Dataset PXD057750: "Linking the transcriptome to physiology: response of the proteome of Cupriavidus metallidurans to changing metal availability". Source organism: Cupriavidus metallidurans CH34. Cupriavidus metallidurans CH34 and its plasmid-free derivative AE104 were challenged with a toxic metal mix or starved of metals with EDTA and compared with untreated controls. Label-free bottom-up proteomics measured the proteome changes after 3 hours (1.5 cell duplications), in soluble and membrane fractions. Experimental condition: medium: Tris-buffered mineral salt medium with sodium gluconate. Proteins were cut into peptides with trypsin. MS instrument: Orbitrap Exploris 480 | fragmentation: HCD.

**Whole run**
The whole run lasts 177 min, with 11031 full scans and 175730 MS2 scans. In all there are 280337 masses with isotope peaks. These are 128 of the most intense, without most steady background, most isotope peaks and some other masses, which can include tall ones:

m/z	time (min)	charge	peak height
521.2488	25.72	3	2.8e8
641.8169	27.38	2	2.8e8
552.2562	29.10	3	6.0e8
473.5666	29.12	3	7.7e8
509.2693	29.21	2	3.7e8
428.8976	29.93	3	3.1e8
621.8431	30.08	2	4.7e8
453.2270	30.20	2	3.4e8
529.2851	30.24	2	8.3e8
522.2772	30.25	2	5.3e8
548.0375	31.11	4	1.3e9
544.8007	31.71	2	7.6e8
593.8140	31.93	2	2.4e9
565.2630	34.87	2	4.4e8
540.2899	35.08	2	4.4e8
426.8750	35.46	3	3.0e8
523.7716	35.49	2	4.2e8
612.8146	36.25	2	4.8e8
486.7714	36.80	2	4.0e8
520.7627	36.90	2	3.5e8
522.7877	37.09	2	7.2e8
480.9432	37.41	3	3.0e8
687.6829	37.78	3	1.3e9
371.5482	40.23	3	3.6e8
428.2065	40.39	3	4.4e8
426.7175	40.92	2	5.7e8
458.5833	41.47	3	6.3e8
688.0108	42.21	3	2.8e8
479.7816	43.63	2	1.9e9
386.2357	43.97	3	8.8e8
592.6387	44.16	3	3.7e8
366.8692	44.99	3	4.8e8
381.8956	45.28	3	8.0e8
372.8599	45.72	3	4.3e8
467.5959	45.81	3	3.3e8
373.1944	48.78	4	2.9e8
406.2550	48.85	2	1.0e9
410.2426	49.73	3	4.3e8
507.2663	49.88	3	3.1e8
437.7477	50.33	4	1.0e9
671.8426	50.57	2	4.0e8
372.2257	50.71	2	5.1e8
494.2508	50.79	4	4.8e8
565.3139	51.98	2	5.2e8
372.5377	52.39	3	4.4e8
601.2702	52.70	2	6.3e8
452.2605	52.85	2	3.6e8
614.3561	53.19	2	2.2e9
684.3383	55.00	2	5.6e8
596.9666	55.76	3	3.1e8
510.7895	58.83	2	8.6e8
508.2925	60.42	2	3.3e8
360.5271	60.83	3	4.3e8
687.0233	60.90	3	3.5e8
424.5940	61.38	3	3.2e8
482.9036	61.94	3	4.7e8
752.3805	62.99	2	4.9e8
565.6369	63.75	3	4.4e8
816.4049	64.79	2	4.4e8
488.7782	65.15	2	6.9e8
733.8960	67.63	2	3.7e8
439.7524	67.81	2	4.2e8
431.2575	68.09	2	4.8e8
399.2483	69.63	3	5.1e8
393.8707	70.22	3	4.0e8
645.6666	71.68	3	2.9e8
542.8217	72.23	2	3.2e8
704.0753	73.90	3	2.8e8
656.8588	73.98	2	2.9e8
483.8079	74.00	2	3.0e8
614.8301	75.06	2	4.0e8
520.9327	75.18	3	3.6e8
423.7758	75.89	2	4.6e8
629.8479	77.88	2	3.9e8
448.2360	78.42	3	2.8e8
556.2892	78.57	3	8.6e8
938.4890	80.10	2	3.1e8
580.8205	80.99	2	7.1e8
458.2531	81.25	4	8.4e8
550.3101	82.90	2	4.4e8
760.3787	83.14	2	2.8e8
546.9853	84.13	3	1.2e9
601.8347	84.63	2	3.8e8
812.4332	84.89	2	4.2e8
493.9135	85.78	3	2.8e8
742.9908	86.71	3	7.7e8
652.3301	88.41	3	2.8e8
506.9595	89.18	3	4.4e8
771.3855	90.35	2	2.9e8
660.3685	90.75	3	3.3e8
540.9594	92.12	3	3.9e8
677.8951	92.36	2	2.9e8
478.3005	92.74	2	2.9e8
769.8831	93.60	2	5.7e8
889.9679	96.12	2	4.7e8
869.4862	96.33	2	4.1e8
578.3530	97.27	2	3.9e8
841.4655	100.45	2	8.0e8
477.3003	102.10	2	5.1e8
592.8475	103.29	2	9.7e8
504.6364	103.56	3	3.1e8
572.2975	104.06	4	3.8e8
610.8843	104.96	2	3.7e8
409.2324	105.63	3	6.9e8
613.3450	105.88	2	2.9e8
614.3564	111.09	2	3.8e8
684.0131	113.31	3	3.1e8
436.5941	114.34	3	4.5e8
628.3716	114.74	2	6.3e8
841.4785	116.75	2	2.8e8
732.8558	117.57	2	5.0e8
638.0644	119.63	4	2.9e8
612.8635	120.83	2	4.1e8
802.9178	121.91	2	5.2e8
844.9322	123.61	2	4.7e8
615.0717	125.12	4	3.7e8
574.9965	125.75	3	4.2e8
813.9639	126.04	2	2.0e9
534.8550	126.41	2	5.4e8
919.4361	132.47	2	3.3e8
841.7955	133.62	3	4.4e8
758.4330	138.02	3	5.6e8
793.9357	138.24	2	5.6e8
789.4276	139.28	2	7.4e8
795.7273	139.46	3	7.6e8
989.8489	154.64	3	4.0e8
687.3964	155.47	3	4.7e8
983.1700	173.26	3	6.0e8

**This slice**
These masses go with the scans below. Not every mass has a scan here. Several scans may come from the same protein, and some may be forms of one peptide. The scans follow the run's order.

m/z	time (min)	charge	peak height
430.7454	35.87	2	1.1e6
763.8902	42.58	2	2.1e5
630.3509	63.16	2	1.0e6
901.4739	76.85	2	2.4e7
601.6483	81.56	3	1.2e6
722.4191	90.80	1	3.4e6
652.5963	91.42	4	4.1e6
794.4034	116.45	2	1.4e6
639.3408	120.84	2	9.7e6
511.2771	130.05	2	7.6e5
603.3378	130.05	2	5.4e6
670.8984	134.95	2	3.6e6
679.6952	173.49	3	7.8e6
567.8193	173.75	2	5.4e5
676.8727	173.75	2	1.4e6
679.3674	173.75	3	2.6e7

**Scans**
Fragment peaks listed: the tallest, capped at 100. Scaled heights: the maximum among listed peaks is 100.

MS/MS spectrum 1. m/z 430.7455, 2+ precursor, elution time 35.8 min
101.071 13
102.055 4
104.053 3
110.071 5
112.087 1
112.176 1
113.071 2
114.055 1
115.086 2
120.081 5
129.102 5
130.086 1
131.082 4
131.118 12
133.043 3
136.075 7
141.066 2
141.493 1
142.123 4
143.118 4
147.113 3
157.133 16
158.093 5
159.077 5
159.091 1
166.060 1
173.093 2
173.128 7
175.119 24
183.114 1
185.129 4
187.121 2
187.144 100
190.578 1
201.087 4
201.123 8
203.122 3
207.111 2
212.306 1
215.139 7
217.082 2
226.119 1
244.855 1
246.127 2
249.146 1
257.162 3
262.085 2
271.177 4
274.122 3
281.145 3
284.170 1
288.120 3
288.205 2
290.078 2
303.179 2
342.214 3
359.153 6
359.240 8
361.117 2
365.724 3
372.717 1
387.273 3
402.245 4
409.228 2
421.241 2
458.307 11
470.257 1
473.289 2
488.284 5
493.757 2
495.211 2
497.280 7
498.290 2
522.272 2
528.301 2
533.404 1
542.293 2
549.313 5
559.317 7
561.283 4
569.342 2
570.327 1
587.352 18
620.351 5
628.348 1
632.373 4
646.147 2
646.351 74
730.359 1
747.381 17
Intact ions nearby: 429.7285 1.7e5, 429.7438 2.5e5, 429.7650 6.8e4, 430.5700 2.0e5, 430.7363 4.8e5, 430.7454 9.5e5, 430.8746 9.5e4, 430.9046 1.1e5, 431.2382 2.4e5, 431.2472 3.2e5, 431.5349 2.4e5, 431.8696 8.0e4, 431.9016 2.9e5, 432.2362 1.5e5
Candidate peptides:
- TISAEALR 0.99
Assigned peaks: a2 (187.144) | y6 (646.351) | y1 (175.119) | int. AL-CO (157.133) | int. IS (201.123) | y3 (359.240) | b2 (215.139) | y5 (559.317) | int. IS-CO (173.128) | int. SAEA (359.153) | y4 (488.284) | y1-NH3 (158.093) | int. SA (159.077) | Imm-E (102.055) | int. AE (201.087) | int. SA-CO (131.082) | y2-NH3 (271.177) | int. AL (185.129) | y3-NH3 (342.214) | int. SAE (288.120) | int. SA-H2O (141.066) | int. AE-CO (173.093) | y2 (288.205) | y5-NH3 (542.293) | int. IS-H2O (183.114) | y6-H2O (628.348) | Imm-R-NH3 (112.087)

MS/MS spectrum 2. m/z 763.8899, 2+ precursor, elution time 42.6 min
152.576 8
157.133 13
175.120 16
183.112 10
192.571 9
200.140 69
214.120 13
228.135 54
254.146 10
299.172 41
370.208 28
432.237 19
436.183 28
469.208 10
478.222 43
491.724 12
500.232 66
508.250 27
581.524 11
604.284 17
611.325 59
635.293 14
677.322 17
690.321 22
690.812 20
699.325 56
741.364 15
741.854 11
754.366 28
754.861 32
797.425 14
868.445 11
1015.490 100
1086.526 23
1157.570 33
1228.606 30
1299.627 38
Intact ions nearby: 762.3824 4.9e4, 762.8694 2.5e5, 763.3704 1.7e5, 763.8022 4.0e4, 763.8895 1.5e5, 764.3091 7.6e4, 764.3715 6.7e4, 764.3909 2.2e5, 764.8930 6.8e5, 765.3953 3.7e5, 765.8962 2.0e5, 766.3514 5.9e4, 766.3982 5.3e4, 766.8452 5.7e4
Candidate peptides:
- NIAAAAPK[+57.0215]EGDAWR 0.70
Assigned peaks: y8 (1015.490) | a2 (200.140) | b2 (228.135) | b3 (299.172) | y12 (1299.627) | y10 (1157.570) | y11 (1228.606) | b4 (370.208) | y8^2+ (508.250) | y9 (1086.526) | y3 (432.237) | y5 (604.284) | y1 (175.120) | int. AAA (214.120)

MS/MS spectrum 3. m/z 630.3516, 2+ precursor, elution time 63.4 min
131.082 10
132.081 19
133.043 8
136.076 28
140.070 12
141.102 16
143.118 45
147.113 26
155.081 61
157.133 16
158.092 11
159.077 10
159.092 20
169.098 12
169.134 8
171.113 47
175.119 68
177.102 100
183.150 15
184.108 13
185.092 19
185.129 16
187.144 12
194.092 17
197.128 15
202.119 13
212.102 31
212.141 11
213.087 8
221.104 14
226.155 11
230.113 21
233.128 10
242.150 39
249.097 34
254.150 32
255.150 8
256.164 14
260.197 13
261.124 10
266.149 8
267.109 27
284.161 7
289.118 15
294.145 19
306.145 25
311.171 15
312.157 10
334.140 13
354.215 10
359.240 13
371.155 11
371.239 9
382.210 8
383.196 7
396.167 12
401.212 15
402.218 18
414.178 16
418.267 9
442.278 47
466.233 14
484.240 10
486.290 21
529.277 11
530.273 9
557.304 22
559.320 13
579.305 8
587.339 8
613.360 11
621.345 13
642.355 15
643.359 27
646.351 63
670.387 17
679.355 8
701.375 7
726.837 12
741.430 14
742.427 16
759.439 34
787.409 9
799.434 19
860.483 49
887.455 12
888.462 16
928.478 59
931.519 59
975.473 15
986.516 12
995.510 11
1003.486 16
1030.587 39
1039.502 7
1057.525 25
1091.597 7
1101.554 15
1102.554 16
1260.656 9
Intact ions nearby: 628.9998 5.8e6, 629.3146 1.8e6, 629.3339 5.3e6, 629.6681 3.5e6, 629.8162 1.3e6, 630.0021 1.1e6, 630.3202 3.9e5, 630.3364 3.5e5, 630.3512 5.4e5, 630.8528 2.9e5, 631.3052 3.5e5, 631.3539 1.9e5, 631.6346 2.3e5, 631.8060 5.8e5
Against scan 1, the neutral mass is about 399.21 Da heavier. Recurring here: scan 1's y1, y3, y5 and y6.
Candidate peptides:
- QTVATISAEALR 0.99
Assigned peaks: y1 (175.119) | y6 (646.351) | y9 (931.519) | y8 (860.483) | y10 (1030.587) | y7 (759.439) | b2-H2O (212.102) | b2 (230.113) | b3-H2O (311.171) | y7-H2O (741.430) | y3 (359.240) | p-H2O^2+ (621.345) | a2 (202.119) | y5 (559.320) | y1-NH3 (158.092) | b3-NH3 (312.157) | b5-NH3 (484.240) | b2-NH3 (213.087) | b4-H2O (382.210) | b7 (701.375) | b4-NH3 (383.196)

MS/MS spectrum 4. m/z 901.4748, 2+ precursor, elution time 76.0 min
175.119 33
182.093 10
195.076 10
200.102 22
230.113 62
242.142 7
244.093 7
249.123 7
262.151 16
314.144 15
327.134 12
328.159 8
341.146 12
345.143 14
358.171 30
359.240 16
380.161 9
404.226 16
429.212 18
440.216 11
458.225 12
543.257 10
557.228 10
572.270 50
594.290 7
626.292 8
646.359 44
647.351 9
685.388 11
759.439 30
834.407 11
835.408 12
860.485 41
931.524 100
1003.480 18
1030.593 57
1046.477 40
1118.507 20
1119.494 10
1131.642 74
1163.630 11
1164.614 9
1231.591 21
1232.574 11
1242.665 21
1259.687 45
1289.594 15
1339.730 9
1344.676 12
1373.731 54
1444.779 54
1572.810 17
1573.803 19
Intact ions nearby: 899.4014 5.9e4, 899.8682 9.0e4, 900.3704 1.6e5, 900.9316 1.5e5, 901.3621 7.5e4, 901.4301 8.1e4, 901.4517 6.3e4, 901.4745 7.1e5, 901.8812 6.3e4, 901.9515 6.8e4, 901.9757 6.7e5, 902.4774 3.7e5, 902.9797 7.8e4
Relative to scan 3, the neutral mass is about 542.25 Da heavier. Recurring here: scan 3's y1, y3, y6, y7, y8, y9 and y10.
Candidate peptides:
- TQQANQTVATISAEALR 0.99
Assigned peaks: y9 (931.524) | y11 (1131.642) | b2 (230.113) | y10 (1030.593) | y14 (1444.779) | y13 (1373.731) | y12 (1259.687) | y6 (646.359) | y8 (860.485) | y1 (175.119) | b3 (358.171) | y7 (759.439) | int. QA (200.102) | y12-NH3 (1242.665) | y15 M+1 (1573.803) | b4 (429.212) | y15 (1572.810) | y3 (359.240) | int. QAN (314.144) | b3-NH3 (341.146) | b5 (543.257)
Probable second peptide in the scan: ENTIIIDGAGDASAIEGR [z=2] - b2 (244.093) | b3 (345.143) | b4 (458.225) | y11 (1003.480) | y12 (1118.507) | y13 (1231.591) | y14 (1344.676)

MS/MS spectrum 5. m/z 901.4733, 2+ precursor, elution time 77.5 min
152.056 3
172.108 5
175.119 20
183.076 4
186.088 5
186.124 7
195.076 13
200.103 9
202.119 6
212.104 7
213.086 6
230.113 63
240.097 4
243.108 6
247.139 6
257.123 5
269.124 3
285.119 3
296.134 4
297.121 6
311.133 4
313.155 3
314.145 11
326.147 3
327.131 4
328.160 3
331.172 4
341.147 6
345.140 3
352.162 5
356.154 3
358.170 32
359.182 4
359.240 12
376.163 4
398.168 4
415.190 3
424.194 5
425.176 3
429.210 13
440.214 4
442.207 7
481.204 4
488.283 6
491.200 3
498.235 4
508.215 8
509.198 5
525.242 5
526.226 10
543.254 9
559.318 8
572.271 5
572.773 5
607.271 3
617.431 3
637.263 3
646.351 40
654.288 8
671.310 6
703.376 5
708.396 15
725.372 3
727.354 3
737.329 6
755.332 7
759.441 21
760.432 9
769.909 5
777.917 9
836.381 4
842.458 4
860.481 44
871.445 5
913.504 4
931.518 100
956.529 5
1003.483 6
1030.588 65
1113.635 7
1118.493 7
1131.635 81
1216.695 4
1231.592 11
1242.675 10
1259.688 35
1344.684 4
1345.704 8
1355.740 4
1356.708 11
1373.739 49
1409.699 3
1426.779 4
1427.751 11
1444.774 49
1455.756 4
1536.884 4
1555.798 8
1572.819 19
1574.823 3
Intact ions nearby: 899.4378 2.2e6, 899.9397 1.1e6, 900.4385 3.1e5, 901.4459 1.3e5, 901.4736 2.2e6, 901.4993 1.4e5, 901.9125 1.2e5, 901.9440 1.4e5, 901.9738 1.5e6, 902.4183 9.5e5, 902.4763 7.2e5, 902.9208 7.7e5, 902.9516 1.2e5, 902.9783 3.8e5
The same precursor as scan 4, but 2 min later. The peaks in common include that scan's y8, y9, y10, y11, y12, y13, y14 and y15.
Candidate peptides:
- TQQANQTVATISAEALR 0.99
Assigned peaks: y9 (931.518) | y11 (1131.635) | y10 (1030.588) | b2 (230.113) | y13 (1373.739) | y14 (1444.774) | y8 (860.481) | y6 (646.351) | y12 (1259.688) | b3 (358.170) | y7 (759.441) | y1 (175.119) | y15 (1572.819) | b4 (429.210) | y3 (359.240) | int. QAN (314.145) | y13-NH3 (1356.708) | y14-NH3 (1427.751) | y12-NH3 (1242.675) | b5-NH3 (526.226) | int. QA (200.103) | y15-H2O^2+ (777.917) | b5 (543.254) | y15-NH3 (1555.798) | y5 (559.318) | b6-NH3 (654.288) | b7-NH3 (755.332) | b2-H2O (212.104) | int. QQAN (442.207) | y11-H2O (1113.635) | b3-NH3 (341.147) | int. NQ (243.108) | y4 (488.283) | b2-NH3 (213.086) | b6 (671.310) | a2 (202.119) | int. QQ (257.123) | int. AN (186.088) | int. QA-CO (172.108) | b5-H2O (525.242) | y9-H2O (913.504) | int. QQA (328.160) | int. ANQT (415.190)

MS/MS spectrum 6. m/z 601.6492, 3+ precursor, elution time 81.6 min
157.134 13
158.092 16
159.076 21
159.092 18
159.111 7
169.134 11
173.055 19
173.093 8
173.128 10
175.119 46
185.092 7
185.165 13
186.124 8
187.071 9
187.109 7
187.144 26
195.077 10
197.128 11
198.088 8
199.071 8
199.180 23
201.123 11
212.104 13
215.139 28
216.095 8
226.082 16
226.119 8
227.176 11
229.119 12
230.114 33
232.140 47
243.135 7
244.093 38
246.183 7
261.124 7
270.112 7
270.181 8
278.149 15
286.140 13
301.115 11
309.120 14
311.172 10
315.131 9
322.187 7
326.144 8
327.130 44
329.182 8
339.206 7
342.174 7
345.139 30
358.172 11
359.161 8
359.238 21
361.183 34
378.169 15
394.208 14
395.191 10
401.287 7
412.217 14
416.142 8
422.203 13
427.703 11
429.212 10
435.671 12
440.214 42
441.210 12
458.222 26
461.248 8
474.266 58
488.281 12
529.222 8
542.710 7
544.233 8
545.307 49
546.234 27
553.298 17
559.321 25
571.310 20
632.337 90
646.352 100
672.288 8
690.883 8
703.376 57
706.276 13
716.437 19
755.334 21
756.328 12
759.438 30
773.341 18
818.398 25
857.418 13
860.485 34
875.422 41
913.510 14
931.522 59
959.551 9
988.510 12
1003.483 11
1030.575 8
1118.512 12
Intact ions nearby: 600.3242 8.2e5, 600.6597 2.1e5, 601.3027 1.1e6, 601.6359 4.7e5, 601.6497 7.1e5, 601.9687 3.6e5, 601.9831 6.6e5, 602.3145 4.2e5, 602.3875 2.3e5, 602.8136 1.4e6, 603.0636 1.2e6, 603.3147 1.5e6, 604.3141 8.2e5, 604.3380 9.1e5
Compared with scan 4, the neutral mass is about 0.99 Da heavier. The peaks in common include scan 4's b4, y1, y3, y6, y7, y8, y9 and y10.
Candidate peptides:
- TQQAN[+0.9840]QTVATISAEALR 0.95
Assigned peaks: y6 (646.352) | y9 (931.522) | y1 (175.119) | int. N[+0.9840]QT-H2O (327.130) | y8 (860.485) | b2 (230.114) | int. N[+0.9840]QT (345.139) | y7 (759.438) | y5 (559.321) | y3 (359.238) | b7-H2O (755.334) | b7 (773.341) | y1-NH3 (158.092) | y9-H2O (913.510) | b2-H2O (212.104) | y4 (488.281) | b7-NH3 (756.328) | b3 (358.172) | int. QTV-H2O (311.172) | b4 (429.212) | int. QAN[+0.9840] (315.131) | y10 (1030.575) | b6 (672.288) | b5 (544.233) | int. QTV (329.182)

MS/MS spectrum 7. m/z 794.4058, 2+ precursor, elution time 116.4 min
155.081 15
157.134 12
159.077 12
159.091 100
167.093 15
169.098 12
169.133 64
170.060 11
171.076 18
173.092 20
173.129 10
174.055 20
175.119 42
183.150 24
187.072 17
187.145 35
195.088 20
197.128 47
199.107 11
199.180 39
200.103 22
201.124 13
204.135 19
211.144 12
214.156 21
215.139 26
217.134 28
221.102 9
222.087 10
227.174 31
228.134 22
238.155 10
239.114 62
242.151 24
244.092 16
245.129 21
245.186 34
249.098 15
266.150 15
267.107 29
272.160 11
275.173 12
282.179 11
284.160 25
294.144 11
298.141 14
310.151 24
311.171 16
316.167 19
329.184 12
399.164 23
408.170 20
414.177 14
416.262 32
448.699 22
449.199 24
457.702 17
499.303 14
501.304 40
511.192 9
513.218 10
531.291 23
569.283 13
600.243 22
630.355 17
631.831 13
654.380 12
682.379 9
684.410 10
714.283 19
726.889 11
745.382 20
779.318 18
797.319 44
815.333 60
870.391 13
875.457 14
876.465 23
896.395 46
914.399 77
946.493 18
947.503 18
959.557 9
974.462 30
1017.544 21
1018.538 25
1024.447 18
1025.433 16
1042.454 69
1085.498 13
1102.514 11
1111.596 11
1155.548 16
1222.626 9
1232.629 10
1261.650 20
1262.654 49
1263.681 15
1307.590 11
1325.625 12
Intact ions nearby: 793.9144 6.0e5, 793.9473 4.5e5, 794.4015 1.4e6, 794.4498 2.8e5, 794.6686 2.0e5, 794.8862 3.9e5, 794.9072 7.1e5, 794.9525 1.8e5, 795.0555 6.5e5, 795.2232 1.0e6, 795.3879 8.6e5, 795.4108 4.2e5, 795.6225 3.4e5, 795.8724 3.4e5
Candidate peptides:
- EHFDANTVQLSTLL 0.99
Assigned peaks: b8 (914.399) | b9 (1042.454) | a2 (239.114) | b7 (815.333) | b8-H2O (896.395) | b7-H2O (797.319) | y2 (245.186) | y2-H2O (227.174) | b2 (267.107) | b8-H2O^2+ M+1 (449.199) | b7-H2O^2+ (399.164) | b5 (600.243) | b8-H2O^2+ (448.699) | b7^2+ (408.170) | b6 (714.283) | b9-H2O (1024.447) | b8^2+ (457.702) | b10 (1155.548) | int. TVQ-H2O (311.171) | b9-NH3 (1025.433) | b2-H2O (249.098) | b3 (414.177) | int. TVQ (329.184) | b12-H2O (1325.625) | b9-NH3^2+ (513.218) | b4-H2O (511.192)

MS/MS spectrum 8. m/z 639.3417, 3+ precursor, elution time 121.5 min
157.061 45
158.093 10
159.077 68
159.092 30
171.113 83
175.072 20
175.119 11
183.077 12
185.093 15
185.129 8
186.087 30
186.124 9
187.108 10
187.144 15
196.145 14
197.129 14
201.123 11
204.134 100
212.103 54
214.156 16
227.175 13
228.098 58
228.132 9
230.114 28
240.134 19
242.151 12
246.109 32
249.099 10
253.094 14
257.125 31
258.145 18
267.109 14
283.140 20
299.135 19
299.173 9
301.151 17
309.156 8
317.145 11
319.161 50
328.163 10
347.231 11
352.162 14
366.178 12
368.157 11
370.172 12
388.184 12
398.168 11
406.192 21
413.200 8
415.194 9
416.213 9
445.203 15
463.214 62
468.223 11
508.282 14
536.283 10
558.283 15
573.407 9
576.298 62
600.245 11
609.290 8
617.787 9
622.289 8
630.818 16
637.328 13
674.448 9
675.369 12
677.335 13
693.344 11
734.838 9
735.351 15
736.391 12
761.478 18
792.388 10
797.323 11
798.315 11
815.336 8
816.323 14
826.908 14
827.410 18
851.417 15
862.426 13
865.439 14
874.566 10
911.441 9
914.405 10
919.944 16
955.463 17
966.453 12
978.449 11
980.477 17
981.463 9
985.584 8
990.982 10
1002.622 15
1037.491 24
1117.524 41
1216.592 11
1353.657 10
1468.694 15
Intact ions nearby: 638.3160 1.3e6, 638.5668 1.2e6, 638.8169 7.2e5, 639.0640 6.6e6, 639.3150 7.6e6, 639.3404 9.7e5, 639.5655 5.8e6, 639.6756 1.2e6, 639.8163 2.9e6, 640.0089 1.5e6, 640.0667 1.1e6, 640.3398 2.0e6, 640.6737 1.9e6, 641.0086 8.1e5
Compared with scan 7, the neutral mass is about 328.21 Da heavier. Recurring here: that scan's b2, b5, b7 and b8.
Candidate peptides:
- EHFDANTVQLSTLLSIK 0.90
Assigned peaks: y7 (761.478) | y9 (1002.622) | b2 (267.109) | y3 (347.231) | b5 (600.245) | b7-H2O (797.323) | b7-NH3 (798.315) | b2-H2O (249.099) | y8 (874.566) | b8 (914.405) | y6 (674.448) | b7 (815.336)

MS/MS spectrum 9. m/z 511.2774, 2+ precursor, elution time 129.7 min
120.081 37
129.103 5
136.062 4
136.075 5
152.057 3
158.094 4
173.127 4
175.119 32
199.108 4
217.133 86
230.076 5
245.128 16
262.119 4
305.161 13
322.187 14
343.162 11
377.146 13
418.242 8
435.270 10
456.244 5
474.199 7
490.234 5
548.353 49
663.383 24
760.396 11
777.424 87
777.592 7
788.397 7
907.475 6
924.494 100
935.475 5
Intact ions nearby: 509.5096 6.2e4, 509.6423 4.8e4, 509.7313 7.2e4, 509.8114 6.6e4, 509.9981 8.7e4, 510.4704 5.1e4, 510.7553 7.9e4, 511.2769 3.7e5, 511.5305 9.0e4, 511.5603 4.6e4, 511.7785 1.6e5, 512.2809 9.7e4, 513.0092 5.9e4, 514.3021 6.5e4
Candidate peptides:
- PFNDLLFR 0.99
Assigned peaks: y7 (924.494) | y6 (777.424) | a2 (217.133) | y4 (548.353) | Imm-F (120.081) | y1 (175.119) | y5 (663.383) | b2 (245.128) | y2 (322.187) | int. FND (377.146) | y2-NH3 (305.161) | int. NDL (343.162) | y6-NH3 (760.396) | y3 (435.270) | y3-NH3 (418.242) | b4 (474.199) | y7-NH3 (907.475) | int. NDLL (456.244) | int. ND (230.076) | int. FN (262.119) | y1-NH3 (158.094)

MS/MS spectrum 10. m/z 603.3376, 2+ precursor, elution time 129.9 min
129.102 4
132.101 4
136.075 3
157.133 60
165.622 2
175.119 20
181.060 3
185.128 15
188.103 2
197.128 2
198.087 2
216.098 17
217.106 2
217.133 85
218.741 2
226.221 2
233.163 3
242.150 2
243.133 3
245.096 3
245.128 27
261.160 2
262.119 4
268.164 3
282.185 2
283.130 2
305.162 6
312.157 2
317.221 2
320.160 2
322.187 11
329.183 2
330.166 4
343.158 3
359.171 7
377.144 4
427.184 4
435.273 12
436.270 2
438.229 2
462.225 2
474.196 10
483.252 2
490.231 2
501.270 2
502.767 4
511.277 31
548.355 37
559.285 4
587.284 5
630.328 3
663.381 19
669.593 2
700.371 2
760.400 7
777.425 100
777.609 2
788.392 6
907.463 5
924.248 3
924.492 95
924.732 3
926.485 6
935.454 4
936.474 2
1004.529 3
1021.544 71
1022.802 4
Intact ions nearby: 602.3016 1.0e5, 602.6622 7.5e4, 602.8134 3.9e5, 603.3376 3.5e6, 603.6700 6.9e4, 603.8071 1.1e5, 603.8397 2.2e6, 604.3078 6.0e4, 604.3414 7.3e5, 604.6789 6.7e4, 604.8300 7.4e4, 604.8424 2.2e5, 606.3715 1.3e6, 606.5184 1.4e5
Relative to scan 9, this peptide measures about 184.12 Da heavier. The two peak together, so the shorter may have broken off the longer in the ion source. Recurring here: scan 9's y1, y2, y3, y4, y5, y6 and y7.
Candidate peptides:
- ALPFNDLLFR 0.99
Assigned peaks: y6 (777.425) | y7 (924.492) | int. PF-CO (217.133) | y8 (1021.544) | a2 (157.133) | y4 (548.355) | y8^2+ (511.277) | int. PF (245.128) | y1 (175.119) | y5 (663.381) | b2 (185.128) | y3 (435.273) | y2 (322.187) | int. PFND (474.196) | int. PFN (359.171) | y6-NH3 (760.400) | y2-NH3 (305.162) | int. PFNDL (587.284) | y7-NH3 (907.463) | int. FND (377.144) | y8-NH3^2+ (502.767) | int. FN (262.119) | int. NDL (343.158) | int. LF-CO (233.163) | int. LF (261.160) | int. FNDL (490.231)

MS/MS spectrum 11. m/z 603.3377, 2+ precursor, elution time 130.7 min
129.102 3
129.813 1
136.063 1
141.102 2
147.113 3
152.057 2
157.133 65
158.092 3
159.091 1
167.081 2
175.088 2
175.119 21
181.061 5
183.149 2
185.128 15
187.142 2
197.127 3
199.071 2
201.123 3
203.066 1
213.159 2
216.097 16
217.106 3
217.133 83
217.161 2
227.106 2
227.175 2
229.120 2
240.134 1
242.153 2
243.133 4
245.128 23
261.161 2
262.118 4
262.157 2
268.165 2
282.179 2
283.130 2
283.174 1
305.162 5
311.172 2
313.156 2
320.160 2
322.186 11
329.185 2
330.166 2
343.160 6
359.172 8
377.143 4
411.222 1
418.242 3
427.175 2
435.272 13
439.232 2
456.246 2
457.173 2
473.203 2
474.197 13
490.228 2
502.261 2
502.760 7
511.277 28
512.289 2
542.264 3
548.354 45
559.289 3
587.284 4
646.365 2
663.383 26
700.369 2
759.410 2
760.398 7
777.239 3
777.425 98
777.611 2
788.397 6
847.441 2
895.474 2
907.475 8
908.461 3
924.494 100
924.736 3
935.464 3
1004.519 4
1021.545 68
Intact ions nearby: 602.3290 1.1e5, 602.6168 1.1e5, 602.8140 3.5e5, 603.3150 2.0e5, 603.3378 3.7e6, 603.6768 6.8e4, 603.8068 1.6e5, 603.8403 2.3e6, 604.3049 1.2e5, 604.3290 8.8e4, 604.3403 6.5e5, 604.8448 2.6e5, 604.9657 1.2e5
Same precursor as scan 10. Recurring here: that scan's y2, y3, y4, y5, y6, y7, y8 and y8^2+.
Candidate peptides:
- ALPFNDLLFR 0.99
Assigned peaks: y7 (924.494) | y6 (777.425) | int. PF-CO (217.133) | y8 (1021.545) | a2 (157.133) | y4 (548.354) | y8^2+ (511.277) | y5 (663.383) | int. PF (245.128) | y1 (175.119) | b2 (185.128) | y3 (435.272) | int. PFND (474.197) | y2 (322.186) | y7-NH3 (907.475) | int. PFN (359.172) | y8-NH3^2+ (502.760) | y6-NH3 (760.398) | int. NDL (343.160) | y2-NH3 (305.162) | int. PFNDL (587.284) | int. FND (377.143) | int. FN (262.118) | y8-NH3 (1004.519) | y3-NH3 (418.242) | int. DL-CO (201.123) | y1-NH3 (158.092) | int. DL (229.120) | int. FNDL (490.228) | int. NDLL (456.246) | int. PFNDLL (700.369) | int. LF (261.161) | int. LL (227.175) | b3 (282.179) | y6-H2O (759.410)

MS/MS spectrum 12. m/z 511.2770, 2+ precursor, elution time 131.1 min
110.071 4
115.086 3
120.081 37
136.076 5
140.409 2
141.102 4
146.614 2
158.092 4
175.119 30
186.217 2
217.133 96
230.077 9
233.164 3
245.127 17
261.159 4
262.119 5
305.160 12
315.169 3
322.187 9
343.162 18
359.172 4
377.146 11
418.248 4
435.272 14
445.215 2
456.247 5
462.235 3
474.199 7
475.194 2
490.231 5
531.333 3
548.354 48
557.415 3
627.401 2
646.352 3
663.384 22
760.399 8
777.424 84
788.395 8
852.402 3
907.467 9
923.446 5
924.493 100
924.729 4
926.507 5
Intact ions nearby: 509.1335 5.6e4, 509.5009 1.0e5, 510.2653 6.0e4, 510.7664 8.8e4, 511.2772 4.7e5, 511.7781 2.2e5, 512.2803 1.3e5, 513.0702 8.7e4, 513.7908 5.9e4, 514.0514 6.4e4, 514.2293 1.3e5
Same precursor as scan 9. The peaks in common include that scan's b4, y1, y2, y3, y4, y5, y6 and y7.
Candidate peptides:
- PFNDLLFR 0.99
Assigned peaks: y7 (924.493) | a2 (217.133) | y6 (777.424) | y4 (548.354) | Imm-F (120.081) | y1 (175.119) | y5 (663.384) | int. NDL (343.162) | b2 (245.127) | y3 (435.272) | y2-NH3 (305.160) | int. FND (377.146) | y2 (322.187) | y7-NH3 (907.467) | int. ND (230.077) | y6-NH3 (760.399) | b4 (474.199) | int. NDLL (456.247) | int. FN (262.119) | int. FNDL (490.231) | b3 (359.172) | int. LF (261.159) | y3-NH3 (418.248) | y1-NH3 (158.092) | y4-NH3 (531.333) | int. LF-CO (233.164) | y5-NH3 (646.352)

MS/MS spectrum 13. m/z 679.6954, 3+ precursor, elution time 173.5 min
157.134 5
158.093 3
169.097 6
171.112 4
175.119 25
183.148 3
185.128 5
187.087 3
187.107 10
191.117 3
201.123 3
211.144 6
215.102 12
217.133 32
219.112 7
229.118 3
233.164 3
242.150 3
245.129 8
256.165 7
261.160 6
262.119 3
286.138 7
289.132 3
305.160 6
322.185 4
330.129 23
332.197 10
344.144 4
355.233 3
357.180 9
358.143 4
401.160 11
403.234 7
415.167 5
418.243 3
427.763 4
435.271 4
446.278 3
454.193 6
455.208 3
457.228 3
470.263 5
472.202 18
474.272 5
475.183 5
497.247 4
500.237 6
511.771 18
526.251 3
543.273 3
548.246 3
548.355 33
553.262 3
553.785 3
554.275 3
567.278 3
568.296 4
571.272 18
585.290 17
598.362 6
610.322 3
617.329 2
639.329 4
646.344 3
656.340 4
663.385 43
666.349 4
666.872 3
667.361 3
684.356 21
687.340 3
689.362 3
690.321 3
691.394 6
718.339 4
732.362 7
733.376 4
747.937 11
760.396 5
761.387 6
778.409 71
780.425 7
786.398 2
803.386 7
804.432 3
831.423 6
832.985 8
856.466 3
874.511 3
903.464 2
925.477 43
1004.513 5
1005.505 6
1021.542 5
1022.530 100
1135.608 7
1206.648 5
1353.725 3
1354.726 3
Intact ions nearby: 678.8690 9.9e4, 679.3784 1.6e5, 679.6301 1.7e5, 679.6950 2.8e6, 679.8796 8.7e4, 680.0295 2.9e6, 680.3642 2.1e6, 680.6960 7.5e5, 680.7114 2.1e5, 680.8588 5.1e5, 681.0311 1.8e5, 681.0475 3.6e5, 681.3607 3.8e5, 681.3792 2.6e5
Compared with scan 11, the neutral mass is about 831.40 Da heavier. The peaks in common include that scan's y1, y2, y3, y4 and y5.
Candidate peptides:
- VDDVAALFALPFN[+0.9840]DLLFR 0.99
Assigned peaks: y8 (1022.530) | y6 (778.409) | y5 (663.385) | y7 (925.477) | y4 (548.355) | int. PF-CO (217.133) | y1 (175.119) | b3 (330.129) | b7 (684.356) | b6 (571.272) | y8^2+ (511.771) | b2 (215.102) | y5^2+ (332.197) | a2 (187.107) | int. PF (245.129) | int. FA (219.112) | y9 (1135.608) | int. AAL (256.165) | int. DVA (286.138) | int. AALF (403.234) | b8 (831.423) | int. LF (261.160) | y2-NH3 (305.160) | y8-NH3 (1005.505) | int. LP (211.144) | b5 (500.237) | y6-NH3 (761.387) | y8-H2O (1004.513) | int. PFN[+0.9840]D (475.183) | int. AL (185.128) | y6-H2O (760.396) | int. AL-CO (157.134) | y10 (1206.648) | int. VA (171.112) | y2 (322.185) | b7-H2O (666.349) | y3 (435.271) | int. N[+0.9840]DL (344.144) | int. VAA (242.150) | a6 (543.273) | y11 M+1 (1354.726) | int. DL-CO (201.123) | y1-NH3 (158.093) | y3-NH3 (418.243) | int. FA-CO (191.117) | int. VAAL (355.233) | int. LF-CO (233.164) | int. N[+0.9840]DLL (457.228) | b6-H2O (553.262) | int. DL (229.118) | int. LP-CO (183.148) | y11 (1353.725)

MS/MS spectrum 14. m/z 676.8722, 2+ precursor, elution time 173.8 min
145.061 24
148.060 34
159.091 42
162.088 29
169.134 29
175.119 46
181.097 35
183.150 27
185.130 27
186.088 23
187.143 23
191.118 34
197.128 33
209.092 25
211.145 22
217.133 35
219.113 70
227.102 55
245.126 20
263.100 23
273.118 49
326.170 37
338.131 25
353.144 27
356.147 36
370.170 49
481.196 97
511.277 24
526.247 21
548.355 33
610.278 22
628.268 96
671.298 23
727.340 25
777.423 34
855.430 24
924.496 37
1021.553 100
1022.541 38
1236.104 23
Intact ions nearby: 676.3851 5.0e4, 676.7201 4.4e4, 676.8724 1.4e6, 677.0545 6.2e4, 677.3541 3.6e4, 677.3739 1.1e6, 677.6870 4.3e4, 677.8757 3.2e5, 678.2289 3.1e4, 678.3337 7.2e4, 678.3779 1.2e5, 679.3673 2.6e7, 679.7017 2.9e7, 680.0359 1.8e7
Against scan 11, the neutral mass is about 147.07 Da heavier. The peaks in common include scan 11's y1, y4, y6, y7, y8 and y8^2+.
Candidate peptides:
- FALPFNDLLFR 0.99
Assigned peaks: y8 (1021.553) | b2 (219.113) | y1 (175.119) | y7 (924.496) | a2 (191.118) | y6 (777.423) | y4 (548.355) | y8^2+ (511.277)

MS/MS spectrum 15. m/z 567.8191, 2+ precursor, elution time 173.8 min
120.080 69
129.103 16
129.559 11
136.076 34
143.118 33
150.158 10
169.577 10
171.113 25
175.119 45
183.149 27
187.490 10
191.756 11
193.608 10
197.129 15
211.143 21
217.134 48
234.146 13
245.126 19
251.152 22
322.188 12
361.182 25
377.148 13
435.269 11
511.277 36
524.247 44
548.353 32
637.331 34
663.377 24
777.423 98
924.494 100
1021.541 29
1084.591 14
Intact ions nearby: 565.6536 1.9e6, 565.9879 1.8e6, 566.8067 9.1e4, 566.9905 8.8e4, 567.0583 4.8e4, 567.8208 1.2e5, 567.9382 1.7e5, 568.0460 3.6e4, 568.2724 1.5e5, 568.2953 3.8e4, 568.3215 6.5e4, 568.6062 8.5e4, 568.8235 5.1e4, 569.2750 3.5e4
Against scan 10, this peptide measures about 71.04 Da lighter. Shared peaks include scan 10's y2, y3, y4, y5, y6, y7, y8 and y8^2+.
Candidate peptides:
- LPFNDLLFR 0.99
Assigned peaks: y7 (924.494) | y6 (777.423) | Imm-F (120.080) | int. PF-CO (217.134) | y1 (175.119) | y8^2+ (511.277) | y4 (548.353) | y8 (1021.541) | a2 (183.149) | y5 (663.377) | b2 (211.143) | int. PF (245.126) | y2 (322.188) | y3 (435.269)

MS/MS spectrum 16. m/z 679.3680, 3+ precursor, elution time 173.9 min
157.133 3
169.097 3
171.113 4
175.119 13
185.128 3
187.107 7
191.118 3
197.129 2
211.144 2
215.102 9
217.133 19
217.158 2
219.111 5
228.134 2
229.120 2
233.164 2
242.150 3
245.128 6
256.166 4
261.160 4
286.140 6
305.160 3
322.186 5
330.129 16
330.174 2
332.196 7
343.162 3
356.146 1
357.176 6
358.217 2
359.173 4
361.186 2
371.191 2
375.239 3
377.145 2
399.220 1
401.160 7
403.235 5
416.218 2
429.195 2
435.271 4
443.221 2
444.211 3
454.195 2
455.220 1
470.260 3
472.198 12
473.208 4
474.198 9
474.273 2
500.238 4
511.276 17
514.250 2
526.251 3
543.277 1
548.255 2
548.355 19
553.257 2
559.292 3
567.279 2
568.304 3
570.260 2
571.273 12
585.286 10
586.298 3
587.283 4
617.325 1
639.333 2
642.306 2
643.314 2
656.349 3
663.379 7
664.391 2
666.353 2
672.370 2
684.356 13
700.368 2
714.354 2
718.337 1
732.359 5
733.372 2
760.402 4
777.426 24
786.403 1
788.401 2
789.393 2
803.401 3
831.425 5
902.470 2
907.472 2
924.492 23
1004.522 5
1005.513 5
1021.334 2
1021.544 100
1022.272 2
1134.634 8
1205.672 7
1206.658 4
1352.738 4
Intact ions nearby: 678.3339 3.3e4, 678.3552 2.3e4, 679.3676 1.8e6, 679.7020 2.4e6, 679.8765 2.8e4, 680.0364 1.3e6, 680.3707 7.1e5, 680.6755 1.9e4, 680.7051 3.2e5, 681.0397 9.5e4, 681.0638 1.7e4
Relative to scan 13, the neutral mass is about 0.98 Da lighter. Recurring here: that scan's b7, b8, y1, y2, y3, y4, y5 and y5^2+. Shifted by that mass, divided by the ion's charge: scan 13's y6 to 777.426, y7 to 924.492, y8 to 1021.544, y8^2+ to 511.276, y9 to 1134.634.
Candidate peptides:
- VDDVAALFALPFNDLLFR 0.99
Assigned peaks: y8 (1021.544) | y6 (777.426) | y7 (924.492) | int. PF-CO (217.133) | y4 (548.355) | y8^2+ (511.276) | b3 (330.129) | y1 (175.119) | b7 (684.356) | b6 (571.273) | b2 (215.102) | int. PFND (474.198) | y9 (1134.634) | a2 (187.107) | y5 (663.379) | y5^2+ (332.196) | y10 (1205.672) | int. DVAA (357.176) | int. PF (245.128) | int. DVA (286.140) | b8 (831.425) | int. AALF (403.235) | y2 (322.186) | int. FA (219.111) | y8-NH3 (1004.522) | y3 (435.271) | int. PFNDL (587.283) | y11 (1352.738) | int. LF (261.160) | int. PFN (359.173) | int. VA (171.113) | b5 (500.238) | int. AAL (256.166) | y6-NH3 (760.402) | int. AL-CO (157.133) | int. VAA (242.150) | int. AL (185.128) | y2-NH3 (305.160) | int. NDL (343.162) | int. FA-CO (191.118) | b4 (429.195) | int. LF-CO (233.164) | int. PFNDLL (700.368) | b9 (902.470) | int. LP (211.144) | b7-H2O (666.353) | int. FND (377.145) | y7-NH3 (907.472) | int. DL (229.120) | b6-H2O (553.257) | a6 (543.277)

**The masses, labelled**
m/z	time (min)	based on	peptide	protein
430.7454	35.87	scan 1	TISAEALR	bioB
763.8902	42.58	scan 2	NIAAAAPK[+57.0215]EGDAWR (uncertain)	bioB, if the peptide is right
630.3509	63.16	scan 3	QTVATISAEALR	bioB
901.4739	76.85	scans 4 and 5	TQQANQTVATISAEALR	bioB
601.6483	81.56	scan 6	TQQAN[+0.9840]QTVATISAEALR	bioB
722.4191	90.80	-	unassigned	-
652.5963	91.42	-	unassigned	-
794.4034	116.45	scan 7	EHFDANTVQLSTLL	bioB
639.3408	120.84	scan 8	EHFDANTVQLSTLLSIK	bioB
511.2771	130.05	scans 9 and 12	PFNDLLFR	bioB
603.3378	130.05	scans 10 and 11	ALPFNDLLFR	bioB
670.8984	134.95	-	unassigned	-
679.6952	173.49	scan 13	VDDVAALFALPFN[+0.9840]DLLFR	bioB
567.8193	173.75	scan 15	LPFNDLLFR	bioB
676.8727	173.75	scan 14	FALPFNDLLFR	bioB
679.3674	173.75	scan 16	VDDVAALFALPFNDLLFR	bioB

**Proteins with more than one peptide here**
- Scans 1, 3, 4, 5, 6, 7, 8, 9, 10, 11, 12, 13, 14, 15 and 16: 10 peptides of Biotin synthase (bioB, Q1LS73). These scans cover residues 2-18, 37-54 and 61-77 of its 345 residues. Scan 2 may belong here too.